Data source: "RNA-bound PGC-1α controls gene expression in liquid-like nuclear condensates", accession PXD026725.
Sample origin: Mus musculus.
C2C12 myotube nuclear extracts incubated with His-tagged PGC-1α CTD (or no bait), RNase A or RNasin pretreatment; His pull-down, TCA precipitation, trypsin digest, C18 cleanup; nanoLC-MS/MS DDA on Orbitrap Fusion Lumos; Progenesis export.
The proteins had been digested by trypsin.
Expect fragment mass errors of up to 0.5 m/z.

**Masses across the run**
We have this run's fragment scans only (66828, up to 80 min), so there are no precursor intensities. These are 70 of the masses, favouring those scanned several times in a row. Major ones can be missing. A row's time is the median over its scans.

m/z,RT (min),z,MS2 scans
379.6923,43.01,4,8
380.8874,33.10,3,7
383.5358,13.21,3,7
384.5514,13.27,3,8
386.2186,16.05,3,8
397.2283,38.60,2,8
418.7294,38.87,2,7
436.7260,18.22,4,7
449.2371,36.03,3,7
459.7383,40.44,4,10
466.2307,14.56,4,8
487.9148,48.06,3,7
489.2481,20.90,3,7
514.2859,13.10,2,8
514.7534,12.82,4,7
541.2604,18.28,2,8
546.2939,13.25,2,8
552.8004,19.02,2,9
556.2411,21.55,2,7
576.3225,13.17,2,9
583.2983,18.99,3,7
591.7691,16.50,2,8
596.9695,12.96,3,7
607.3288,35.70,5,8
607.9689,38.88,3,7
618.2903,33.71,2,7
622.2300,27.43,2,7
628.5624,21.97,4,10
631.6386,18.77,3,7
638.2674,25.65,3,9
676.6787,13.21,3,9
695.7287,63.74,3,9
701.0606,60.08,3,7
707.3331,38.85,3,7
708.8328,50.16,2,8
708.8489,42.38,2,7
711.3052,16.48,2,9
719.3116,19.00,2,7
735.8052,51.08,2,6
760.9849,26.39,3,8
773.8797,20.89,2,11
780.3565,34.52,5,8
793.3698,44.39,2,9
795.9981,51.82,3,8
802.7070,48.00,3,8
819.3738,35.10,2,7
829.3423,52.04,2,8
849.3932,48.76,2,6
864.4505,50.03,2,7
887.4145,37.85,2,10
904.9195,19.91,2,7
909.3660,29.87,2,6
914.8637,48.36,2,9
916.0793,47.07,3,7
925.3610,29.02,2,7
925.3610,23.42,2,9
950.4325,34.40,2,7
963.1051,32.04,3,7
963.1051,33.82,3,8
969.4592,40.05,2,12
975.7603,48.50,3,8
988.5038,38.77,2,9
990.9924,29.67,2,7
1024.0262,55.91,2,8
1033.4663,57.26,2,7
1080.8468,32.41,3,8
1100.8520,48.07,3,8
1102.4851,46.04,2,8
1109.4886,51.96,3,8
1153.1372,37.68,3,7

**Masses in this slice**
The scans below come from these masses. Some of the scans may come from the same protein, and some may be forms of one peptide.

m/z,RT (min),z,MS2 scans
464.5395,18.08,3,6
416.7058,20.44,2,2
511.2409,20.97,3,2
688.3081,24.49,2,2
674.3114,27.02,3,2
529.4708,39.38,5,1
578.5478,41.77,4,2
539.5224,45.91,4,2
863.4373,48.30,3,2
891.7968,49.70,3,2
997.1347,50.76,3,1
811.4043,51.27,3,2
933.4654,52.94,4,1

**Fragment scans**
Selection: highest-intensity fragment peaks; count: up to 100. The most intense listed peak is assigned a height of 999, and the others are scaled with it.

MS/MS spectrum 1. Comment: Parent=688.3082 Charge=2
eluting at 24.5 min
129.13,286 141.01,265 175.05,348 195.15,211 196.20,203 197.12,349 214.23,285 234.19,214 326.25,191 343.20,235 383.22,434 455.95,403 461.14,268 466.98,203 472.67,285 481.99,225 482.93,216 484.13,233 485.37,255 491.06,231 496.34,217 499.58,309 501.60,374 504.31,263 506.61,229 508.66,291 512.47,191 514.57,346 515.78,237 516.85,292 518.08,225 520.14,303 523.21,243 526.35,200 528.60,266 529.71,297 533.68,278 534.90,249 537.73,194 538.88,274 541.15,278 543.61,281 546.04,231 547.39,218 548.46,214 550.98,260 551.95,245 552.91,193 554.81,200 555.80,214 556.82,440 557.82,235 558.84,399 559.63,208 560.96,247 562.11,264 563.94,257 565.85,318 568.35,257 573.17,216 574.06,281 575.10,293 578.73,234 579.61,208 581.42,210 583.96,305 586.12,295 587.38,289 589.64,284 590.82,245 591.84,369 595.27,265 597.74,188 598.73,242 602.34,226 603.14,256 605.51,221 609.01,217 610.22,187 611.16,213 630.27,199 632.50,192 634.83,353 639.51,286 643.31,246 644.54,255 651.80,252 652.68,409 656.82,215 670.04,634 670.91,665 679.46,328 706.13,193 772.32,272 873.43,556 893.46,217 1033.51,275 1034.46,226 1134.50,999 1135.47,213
Suggested sequence: QLTC[Carbamidomethyl]TEEMAHR, 99%
Peak identities:
1134.50,y9
873.43,y7
383.22,y3
175.05,y1
679.46,prec-H2O++
214.23,a2
1033.51,y8
772.32,y6
643.31,y5
343.20,b3
1034.46,y8 iso1
1135.47,y9 iso1
326.25,b3-NH3

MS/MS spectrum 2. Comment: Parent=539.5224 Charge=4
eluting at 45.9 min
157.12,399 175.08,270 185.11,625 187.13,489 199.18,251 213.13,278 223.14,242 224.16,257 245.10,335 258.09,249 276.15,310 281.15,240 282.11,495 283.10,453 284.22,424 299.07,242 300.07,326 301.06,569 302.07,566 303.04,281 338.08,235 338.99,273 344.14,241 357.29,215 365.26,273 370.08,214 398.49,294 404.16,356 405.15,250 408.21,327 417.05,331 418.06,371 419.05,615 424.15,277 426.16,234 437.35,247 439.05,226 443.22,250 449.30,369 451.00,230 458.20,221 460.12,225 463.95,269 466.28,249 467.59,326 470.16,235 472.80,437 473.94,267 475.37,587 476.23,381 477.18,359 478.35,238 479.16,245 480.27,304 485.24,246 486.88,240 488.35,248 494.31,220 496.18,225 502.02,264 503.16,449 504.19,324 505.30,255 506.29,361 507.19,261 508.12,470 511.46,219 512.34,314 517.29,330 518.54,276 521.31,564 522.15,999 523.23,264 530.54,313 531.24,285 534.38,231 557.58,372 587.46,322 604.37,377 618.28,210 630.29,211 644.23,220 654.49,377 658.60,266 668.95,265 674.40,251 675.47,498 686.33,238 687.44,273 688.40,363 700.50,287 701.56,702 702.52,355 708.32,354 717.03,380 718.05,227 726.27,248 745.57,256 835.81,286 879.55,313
Suggested sequence: DPFQESGLHLSPTAAEAKEK, 99%
Peak identities:
185.11,a2
475.37,y4
675.47,y6
604.37,y5
506.29,b9++
404.16,y3
276.15,y2
213.13,b2
488.35,b4
686.33,b6-H2O

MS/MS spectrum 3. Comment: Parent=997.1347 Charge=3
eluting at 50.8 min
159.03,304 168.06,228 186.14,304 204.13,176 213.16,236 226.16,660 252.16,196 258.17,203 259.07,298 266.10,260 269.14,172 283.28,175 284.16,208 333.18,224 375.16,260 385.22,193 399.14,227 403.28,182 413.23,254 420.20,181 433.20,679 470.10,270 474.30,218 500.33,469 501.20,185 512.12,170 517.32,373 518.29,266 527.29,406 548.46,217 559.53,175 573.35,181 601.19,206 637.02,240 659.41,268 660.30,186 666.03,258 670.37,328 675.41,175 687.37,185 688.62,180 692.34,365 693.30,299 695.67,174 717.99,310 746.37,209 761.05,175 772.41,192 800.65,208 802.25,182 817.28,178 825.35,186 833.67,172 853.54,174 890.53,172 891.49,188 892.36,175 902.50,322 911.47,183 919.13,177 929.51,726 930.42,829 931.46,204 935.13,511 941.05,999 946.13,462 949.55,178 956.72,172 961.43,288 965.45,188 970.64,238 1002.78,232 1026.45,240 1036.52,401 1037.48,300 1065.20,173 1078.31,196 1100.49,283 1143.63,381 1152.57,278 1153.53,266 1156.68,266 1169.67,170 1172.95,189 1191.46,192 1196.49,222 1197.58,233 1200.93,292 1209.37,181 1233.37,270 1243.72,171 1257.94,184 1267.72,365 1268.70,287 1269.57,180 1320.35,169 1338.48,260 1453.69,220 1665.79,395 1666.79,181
Suggested sequence: GLPPAHNPWEPKPDWAC[Carbamidomethyl]SGSLGSDTGQK, 99%
Peak identities:
433.20,y4
946.13,y18++
1036.52,y11
1665.79,y16
1267.72,y13
692.34,y7
670.37,b7-NH3
159.03,imm W
1037.48,y11 iso1
1268.70,y13 iso1
659.41,a7
970.64,b9
1196.49,y12
1453.69,y14
258.17,y2-NH3
687.37,b7
403.28,y8++
1666.79,y16 iso1
573.35,b6
1209.37,y22++
949.55,y10
833.67,y16++

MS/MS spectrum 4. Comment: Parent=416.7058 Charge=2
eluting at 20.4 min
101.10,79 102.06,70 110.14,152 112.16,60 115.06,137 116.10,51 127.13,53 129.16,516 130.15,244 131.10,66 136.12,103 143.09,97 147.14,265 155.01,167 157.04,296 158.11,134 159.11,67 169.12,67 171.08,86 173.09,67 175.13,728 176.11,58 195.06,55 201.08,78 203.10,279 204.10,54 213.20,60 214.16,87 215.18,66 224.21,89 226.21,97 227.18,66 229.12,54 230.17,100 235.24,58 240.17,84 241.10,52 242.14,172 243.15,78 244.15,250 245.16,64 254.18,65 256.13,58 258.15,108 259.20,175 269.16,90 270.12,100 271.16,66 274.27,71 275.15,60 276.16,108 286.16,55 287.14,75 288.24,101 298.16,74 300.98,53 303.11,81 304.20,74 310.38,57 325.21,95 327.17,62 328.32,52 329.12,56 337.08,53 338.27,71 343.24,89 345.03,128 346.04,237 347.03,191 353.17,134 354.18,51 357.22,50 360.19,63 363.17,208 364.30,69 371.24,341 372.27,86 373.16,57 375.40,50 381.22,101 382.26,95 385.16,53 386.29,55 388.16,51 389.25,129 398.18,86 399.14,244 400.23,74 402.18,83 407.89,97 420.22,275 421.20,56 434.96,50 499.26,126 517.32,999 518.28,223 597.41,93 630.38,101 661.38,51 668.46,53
Suggested sequence: SDLPGSEK, 99%
Peak identities:
517.32,y5
175.13,a2
129.16,y1-H2O
203.10,b2
420.22,y4
147.14,y1
518.28,y5 iso1
363.17,y3
259.20,y2-NH3 or y5++
499.26,y5-H2O
276.16,y2
258.15,y2-H2O
288.24,a3
630.38,y6
407.89,prec-H2O++
402.18,y4-H2O
298.16,b3-H2O
364.30,y3 iso1
421.20,y4 iso1

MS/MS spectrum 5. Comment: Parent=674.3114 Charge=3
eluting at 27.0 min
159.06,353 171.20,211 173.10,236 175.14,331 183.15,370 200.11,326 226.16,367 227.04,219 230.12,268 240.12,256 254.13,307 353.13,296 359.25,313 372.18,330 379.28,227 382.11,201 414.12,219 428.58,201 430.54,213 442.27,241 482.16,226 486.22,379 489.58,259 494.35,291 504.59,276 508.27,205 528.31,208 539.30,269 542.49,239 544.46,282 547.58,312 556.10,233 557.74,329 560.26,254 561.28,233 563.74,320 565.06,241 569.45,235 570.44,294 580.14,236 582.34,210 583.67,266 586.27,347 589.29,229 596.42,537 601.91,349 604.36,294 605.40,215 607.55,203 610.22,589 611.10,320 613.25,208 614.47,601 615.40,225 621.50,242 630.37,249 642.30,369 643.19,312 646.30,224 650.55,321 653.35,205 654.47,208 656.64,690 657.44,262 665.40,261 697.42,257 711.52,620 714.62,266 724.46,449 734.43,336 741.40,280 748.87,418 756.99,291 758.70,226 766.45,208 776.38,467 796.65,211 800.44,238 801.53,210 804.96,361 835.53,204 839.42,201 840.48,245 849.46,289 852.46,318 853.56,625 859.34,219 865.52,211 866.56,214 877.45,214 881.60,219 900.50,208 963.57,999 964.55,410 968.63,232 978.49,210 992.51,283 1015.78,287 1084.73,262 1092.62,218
Suggested sequence: SDLPGSEKDNEDGSTWKR, 95%
Peak identities:
853.56,y15++
776.38,y13++
804.96,y14++
159.06,imm W
734.43,y6
175.14,y1
604.36,y10++
849.46,y7
539.30,b6-H2O
1092.62,y9
978.49,y8

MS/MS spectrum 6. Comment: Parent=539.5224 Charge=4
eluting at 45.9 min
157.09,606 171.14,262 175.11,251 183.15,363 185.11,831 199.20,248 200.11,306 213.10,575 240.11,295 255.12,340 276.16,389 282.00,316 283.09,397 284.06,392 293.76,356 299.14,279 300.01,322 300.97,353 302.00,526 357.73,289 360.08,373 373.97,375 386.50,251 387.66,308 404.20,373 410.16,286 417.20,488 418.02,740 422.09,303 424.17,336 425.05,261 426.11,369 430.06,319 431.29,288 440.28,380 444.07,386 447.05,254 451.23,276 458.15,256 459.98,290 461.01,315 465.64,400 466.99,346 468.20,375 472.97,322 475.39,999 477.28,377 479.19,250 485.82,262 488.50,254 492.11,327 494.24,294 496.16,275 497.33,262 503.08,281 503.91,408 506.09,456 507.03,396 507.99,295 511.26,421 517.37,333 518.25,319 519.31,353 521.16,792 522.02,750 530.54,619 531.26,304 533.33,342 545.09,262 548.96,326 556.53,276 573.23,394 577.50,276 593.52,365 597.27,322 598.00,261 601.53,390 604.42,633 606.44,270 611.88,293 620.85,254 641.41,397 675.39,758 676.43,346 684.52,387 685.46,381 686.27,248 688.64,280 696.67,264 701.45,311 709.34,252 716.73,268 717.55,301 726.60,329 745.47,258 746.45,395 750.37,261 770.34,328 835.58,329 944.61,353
Same precursor as scan 2 and at about the same time. Shared peaks include that scan's b2, y2, y3, y4, y5 and y6.
Suggested sequence: DPFQESGLHLSPTAAEAKEK, 99%
Peak identities:
475.39,y4
185.11,a2
675.39,y6
604.42,y5
213.10,b2
641.41,y12++
746.45,y7
276.16,y2
404.20,y3
944.61,y9
676.43,y6 iso1
726.60,y14++
606.44,b11++

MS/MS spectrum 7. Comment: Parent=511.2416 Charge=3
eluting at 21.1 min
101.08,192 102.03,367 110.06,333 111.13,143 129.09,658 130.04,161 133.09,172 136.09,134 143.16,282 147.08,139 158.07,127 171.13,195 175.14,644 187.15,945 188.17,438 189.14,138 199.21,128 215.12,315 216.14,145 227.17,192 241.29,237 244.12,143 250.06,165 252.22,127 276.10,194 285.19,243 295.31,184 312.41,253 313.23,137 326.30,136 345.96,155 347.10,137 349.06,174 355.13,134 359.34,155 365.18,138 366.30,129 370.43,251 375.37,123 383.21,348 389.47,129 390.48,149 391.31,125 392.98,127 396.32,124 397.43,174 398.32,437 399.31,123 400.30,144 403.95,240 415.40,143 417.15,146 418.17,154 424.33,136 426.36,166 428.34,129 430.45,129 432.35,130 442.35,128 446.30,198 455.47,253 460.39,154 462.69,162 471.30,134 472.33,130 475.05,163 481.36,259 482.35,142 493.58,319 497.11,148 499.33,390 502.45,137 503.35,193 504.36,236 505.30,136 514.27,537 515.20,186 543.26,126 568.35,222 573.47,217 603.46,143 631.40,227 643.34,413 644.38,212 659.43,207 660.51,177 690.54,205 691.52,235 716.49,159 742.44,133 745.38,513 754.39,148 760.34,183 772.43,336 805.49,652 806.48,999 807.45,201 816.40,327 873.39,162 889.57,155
Relative to scan 1, this peptide measures about 156.10 Da heavier. Recurring here: that scan's y1, y3, y5, y6 and y7. Moved by the same mass: that scan's b3 to 499.33 (b4 here).
Suggested sequence: RQLTC[Carbamidomethyl]TEEMAHR, 99%
Peak identities:
129.09,a1
175.14,y1
514.27,y4
398.32,b3
643.34,y5
499.33,b4
383.21,y3
772.43,y6
110.06,imm H
143.16,b2++
481.36,b4-H2O
285.19,b2
644.38,y5 iso1
659.43,b5
515.20,y4 iso1
760.34,b6
873.39,y7
399.31,b3 iso1

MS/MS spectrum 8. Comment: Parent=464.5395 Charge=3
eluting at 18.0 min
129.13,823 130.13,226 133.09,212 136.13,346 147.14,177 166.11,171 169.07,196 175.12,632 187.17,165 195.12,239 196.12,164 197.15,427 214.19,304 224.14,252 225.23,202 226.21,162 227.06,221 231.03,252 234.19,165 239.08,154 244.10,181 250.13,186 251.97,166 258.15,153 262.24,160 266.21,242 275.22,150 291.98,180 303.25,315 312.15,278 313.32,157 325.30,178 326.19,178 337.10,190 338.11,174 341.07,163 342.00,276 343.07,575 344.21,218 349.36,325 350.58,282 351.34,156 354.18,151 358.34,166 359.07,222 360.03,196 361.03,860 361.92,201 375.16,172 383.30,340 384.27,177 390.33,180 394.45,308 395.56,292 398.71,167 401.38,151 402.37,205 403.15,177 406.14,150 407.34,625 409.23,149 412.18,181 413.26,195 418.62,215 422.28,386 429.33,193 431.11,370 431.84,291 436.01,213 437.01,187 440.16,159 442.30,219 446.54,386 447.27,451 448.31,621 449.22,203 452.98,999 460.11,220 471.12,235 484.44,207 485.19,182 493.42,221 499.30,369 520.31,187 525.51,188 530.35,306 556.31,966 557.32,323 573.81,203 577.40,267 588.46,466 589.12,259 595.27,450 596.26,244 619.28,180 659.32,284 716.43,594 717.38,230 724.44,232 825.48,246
Against scan 1, this peptide measures about 15.99 Da heavier. Shared peaks include scan 1's b3, y1 and y3. Shifted by that mass: that scan's y5 to 659.32.
Suggested sequence: QLTC[Carbamidomethyl]TEEM[Oxidation]AHR, 90%
Peak identities:
175.12,y1
343.07,b3
422.28,y10+++
383.30,y3
530.35,y4
214.19,a2
431.84,b7++
659.32,y5
312.15,y2
525.51,y8++

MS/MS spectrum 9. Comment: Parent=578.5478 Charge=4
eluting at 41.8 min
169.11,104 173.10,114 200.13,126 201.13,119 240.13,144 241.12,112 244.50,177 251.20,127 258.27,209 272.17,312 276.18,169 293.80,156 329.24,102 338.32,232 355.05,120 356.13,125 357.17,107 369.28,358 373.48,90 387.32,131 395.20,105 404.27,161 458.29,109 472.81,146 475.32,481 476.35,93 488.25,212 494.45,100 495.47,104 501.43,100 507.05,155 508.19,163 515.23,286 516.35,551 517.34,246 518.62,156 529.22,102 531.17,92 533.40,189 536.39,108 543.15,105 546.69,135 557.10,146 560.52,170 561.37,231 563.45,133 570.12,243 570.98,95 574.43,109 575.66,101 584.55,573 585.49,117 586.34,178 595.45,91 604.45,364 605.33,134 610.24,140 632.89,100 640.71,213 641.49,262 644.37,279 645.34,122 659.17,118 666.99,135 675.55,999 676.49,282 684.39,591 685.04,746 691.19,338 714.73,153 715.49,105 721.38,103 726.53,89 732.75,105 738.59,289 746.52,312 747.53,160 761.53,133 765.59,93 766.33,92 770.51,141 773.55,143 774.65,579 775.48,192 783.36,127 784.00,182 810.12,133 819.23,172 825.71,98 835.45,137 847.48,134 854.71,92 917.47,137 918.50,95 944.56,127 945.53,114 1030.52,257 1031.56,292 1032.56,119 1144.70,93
Compared with scan 2, the neutral mass is about 156.10 Da heavier. Shared peaks include scan 2's y2, y3, y4 and y5. Shifted by that mass, divided by the ion's charge: scan 2's b2 to 369.28 (b3 here), b4 to 644.37 (b5 here), b9++ to 584.55 (b10++ here).
Suggested sequence: RDPFQESGLHLSPTAAEAKEK, 99%
Peak identities:
675.55,y6 or b12-H2O++
684.39,b12++
774.65,b14-H2O++
584.55,b10++
516.35,b4 or y10++
475.32,y4
604.45,y5
369.28,b3
746.52,y7
272.17,b2
1031.56,y10
644.37,b5
1030.52,b9
586.34,y5-H2O
819.23,b15++
276.18,y2
404.27,y3
747.53,y7 iso1
917.47,b8
605.33,y5 iso1
847.48,y8
387.32,y3-NH3 or b6++
783.36,b14++
944.56,y9
645.34,b5 iso1
1032.56,y10 iso1
458.29,y4-NH3
918.50,b8 iso1
1144.70,y11
476.35,y4 iso1
854.71,b16++
726.53,y14++

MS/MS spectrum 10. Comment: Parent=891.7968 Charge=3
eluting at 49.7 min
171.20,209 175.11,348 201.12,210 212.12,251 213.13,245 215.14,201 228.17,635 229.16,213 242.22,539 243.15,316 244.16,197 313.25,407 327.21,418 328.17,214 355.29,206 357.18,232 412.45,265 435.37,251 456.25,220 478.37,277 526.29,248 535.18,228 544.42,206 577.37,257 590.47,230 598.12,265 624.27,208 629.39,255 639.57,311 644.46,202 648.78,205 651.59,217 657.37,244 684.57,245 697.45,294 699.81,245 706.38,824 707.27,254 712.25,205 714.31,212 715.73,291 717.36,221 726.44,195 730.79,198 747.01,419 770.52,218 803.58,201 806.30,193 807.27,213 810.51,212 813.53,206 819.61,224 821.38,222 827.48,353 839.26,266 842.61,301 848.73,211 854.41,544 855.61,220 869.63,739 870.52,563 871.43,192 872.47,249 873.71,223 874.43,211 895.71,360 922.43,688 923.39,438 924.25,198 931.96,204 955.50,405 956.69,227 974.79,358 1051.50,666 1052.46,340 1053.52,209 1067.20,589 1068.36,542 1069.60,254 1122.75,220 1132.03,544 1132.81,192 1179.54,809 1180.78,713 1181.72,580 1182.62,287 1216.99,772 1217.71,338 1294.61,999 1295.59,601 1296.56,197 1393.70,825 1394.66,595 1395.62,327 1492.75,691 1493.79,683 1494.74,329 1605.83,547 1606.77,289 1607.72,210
Suggested sequence: IKAVEGQTQLLVVDKETDEELC[Carbamidomethyl]R, 99%
Peak identities:
1294.61,y10
1393.70,y11
706.38,y5
1179.54,y9
1216.99,y21++
1492.75,y12
922.43,y7
1493.79,y12 iso1
1051.50,y8
1295.59,y10 iso1
1394.66,y11 iso1
1067.20,y18++
1605.83,y13
854.41,y22+++
1132.03,y19++
242.22,b2
923.39,y7 iso1
747.01,y12++
313.25,b3
955.50,b9
974.79,y16++
827.48,b8
175.11,y1
1052.46,y8 iso1
697.45,y11++
1606.77,y13 iso1
478.37,b9++
412.45,b4
577.37,y4
707.27,y5 iso1
526.29,y8++
590.47,y9++
956.69,b9 iso1
821.38,y6
1122.75,y19-H2O++
810.51,b8-NH3
726.44,b7

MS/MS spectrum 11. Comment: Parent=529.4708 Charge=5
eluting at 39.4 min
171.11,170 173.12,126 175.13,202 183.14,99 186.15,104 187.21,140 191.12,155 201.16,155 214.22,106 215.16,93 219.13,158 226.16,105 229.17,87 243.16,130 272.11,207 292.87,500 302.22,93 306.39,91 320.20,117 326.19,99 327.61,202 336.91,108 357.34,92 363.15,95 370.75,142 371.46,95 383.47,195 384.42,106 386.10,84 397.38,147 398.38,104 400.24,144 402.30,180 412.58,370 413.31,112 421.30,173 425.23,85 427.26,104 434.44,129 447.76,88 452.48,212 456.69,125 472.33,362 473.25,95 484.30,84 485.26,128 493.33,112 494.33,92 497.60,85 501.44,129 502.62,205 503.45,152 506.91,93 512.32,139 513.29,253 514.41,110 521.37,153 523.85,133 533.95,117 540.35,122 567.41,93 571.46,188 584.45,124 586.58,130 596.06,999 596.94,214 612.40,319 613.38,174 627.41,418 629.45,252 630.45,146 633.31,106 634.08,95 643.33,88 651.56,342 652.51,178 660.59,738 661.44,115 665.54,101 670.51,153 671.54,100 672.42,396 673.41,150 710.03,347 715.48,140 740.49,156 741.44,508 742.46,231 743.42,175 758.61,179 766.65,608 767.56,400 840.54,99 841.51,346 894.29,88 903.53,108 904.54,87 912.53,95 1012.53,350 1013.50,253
Suggested sequence: AGDRLVEVN[Deamidated]GVNVEGETHHQVVQR, 80% / AGDRLVEVNGVN[Deamidated]VEGETHHQVVQR, 5%
The site of the modification is ambiguous.
Peak identities (top candidate):
660.59,y11++
766.65,y6 or y13++
741.44,b7
1012.53,b10
710.03,y12++
612.40,b6
513.29,b5
1013.50,b10 iso1
629.45,y5
742.46,b7 iso1
175.13,y1
402.30,y3
400.24,b4
501.44,y4
514.41,b5 iso1
903.53,y7
226.16,b3-H2O
840.54,b8
506.91,b10++
484.30,y4-NH3

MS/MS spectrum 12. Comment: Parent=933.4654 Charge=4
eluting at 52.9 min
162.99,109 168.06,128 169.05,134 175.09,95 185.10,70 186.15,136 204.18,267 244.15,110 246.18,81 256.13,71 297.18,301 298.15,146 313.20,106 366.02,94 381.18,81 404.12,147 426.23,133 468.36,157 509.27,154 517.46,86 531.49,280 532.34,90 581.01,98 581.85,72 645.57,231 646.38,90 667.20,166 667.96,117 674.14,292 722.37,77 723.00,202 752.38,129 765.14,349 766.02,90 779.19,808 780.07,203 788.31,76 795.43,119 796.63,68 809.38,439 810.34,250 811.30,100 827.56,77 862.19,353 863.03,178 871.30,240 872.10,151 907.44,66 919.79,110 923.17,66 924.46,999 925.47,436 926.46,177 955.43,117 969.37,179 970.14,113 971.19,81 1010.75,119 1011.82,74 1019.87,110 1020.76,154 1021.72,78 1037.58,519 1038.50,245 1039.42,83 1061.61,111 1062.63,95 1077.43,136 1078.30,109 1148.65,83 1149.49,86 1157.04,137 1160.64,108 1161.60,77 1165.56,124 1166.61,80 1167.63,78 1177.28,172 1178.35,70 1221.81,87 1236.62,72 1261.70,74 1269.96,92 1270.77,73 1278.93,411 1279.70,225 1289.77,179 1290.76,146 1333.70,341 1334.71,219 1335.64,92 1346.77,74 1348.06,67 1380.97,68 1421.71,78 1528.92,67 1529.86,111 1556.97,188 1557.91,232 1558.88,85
Suggested sequence: LRVVPTEEHVEGPLPSPVTNGTSPAQLN[Deamidated]GGSVC[Carbamidomethyl]SSR selected as M+1, 90%
Peak identities:
924.46,y9
779.19,b14++
1037.58,y10
809.38,y8
925.47,y9 iso1
1333.70,y13
531.49,b9++
810.34,y8 iso1
1038.50,y10 iso1
871.30,b16++
645.57,b11++
1334.71,y13 iso1
1556.97,b14
969.37,b18++
1289.77,b11
468.36,b4
509.27,y4
1290.76,b11 iso1
752.38,y7
1165.56,y11
1010.75,b19-H2O++
795.43,b7
1061.61,b9
919.79,b17++
1019.87,b19++
1160.64,b10
581.01,b10++
175.09,y1 or y3++
1166.61,y11 iso1
827.56,b15++
722.37,b13++
1161.60,b10 iso1
1346.77,b12
1261.70,a11
1236.62,y12
185.10,b3++
1528.92,a14
907.44,y9-NH3

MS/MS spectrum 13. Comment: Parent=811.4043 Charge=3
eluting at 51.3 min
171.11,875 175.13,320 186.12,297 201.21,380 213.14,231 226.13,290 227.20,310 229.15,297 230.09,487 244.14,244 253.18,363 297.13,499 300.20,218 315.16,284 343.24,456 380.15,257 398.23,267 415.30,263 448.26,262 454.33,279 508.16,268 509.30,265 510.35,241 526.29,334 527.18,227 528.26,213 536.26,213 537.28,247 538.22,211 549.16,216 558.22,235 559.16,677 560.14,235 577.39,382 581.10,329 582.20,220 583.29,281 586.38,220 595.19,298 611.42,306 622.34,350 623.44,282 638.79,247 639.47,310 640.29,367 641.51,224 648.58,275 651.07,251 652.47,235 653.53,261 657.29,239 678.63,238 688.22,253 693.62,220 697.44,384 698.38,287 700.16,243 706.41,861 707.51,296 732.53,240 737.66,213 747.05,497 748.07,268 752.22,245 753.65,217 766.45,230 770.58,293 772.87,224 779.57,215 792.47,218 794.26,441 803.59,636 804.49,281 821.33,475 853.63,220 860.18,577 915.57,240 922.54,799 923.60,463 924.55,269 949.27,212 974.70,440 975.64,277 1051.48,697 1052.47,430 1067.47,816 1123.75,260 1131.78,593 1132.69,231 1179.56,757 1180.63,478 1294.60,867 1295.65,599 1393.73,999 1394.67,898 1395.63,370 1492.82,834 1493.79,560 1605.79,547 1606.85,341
Against scan 10, this peptide measures about 241.18 Da lighter. The peaks in common include that scan's y11, y11++, y12, y12++, y13, y16++, y18++ and y19++. Moved by the same mass: that scan's b4 to 171.11 (b2 here), b8 to 586.38 (b6 here).
Suggested sequence: AVEGQTQLLVVDKETDEELC[Carbamidomethyl]R, 99%
Peak identities:
1393.73,y11
1394.67,y11 iso1
171.11,b2
1294.60,y10
706.41,y5
1492.82,y12
1067.47,y18++
922.54,y7 or b9-H2O
1179.56,y9
1051.48,y8
803.59,y13++
1295.65,y10 iso1
1131.78,y19++
860.18,y14++
1493.79,y12 iso1
1605.79,y13
747.05,y12++
1180.63,y9 iso1
821.33,y6
974.70,y16++
1052.47,y8 iso1
697.44,y11++
577.39,y4
1606.85,y13 iso1
526.29,y8++
175.13,y1
707.51,y5 iso1
448.26,y3
638.79,y10-H2O++
586.38,b6
300.20,b3
536.26,y13+++

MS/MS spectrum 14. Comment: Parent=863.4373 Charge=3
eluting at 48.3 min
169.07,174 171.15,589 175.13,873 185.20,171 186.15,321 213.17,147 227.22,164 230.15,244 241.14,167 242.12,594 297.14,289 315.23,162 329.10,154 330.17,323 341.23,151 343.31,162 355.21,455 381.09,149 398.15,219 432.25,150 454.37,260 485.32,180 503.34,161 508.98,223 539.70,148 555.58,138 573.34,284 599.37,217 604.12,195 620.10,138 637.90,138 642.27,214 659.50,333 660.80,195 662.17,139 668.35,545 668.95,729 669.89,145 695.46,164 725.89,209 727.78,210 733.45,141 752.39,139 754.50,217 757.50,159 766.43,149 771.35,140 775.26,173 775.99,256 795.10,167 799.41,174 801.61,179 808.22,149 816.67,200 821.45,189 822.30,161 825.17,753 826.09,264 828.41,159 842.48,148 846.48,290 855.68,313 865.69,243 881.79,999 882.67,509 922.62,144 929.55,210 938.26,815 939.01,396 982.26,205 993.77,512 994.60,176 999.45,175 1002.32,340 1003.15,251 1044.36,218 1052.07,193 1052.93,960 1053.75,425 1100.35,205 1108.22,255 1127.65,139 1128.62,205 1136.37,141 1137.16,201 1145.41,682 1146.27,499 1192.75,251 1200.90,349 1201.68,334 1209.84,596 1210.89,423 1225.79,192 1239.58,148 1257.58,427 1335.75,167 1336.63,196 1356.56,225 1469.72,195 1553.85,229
Against scan 13, the neutral mass is about 156.10 Da heavier. The peaks in common include scan 13's b2 and y1. Shifted by that mass, divided by the ion's charge: scan 13's y4 to 733.45 (y5 here), y9 to 1335.75 (y10 here), y11++ to 775.26 (y12++ here), y12++ to 825.17 (y13++ here), y13++ to 881.79 (y14++ here).
Suggested sequence: AVEGQTQLLVVDKETDEELC[Carbamidomethyl]RR, 99%
Peak identities:
881.79,y14++
1052.93,y17++
175.13,y1
938.26,y15++
825.17,y13++
1145.41,y19++
1209.84,y20++
171.15,b2
668.35,y16+++ or y10++
1002.32,y16++
725.89,y11++
485.32,b5
775.26,y12++
1335.75,y10
539.70,y8++
733.45,y5

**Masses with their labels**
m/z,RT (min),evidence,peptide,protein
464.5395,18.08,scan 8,QLTC[Carbamidomethyl]TEEM[Oxidation]AHR,Nherf2
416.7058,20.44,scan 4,SDLPGSEK,Nherf2
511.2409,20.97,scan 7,RQLTC[Carbamidomethyl]TEEMAHR,Nherf2
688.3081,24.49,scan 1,QLTC[Carbamidomethyl]TEEMAHR,Nherf2
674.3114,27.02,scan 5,SDLPGSEKDNEDGSTWKR,Nherf2
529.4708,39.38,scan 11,AGDRLVEVN[Deamidated]GVNVEGETHHQVVQR (site uncertain),Nherf2
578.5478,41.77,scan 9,RDPFQESGLHLSPTAAEAKEK,Nherf2
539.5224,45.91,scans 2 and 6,DPFQESGLHLSPTAAEAKEK,Nherf2
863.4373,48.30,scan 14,AVEGQTQLLVVDKETDEELC[Carbamidomethyl]RR,Nherf2
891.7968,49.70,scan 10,IKAVEGQTQLLVVDKETDEELC[Carbamidomethyl]R,Nherf2
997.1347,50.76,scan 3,GLPPAHNPWEPKPDWAC[Carbamidomethyl]SGSLGSDTGQK,Nherf2
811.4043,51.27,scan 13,AVEGQTQLLVVDKETDEELC[Carbamidomethyl]R,Nherf2
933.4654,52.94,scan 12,LRVVPTEEHVEGPLPSPVTNGTSPAQLN[Deamidated]GGSVC[Carbamidomethyl]SSR selected as M+1,Nherf2

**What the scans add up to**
- Scans 1, 2, 3, 4, 5, 6, 7, 8, 9, 10, 11, 12, 13 and 14: 12 peptides of Na(+)/H(+) exchange regulatory cofactor NHE-RF2 (Nherf2, Q9JHL1). These scans cover residues 52-138 and 239-312 of its 337 residues.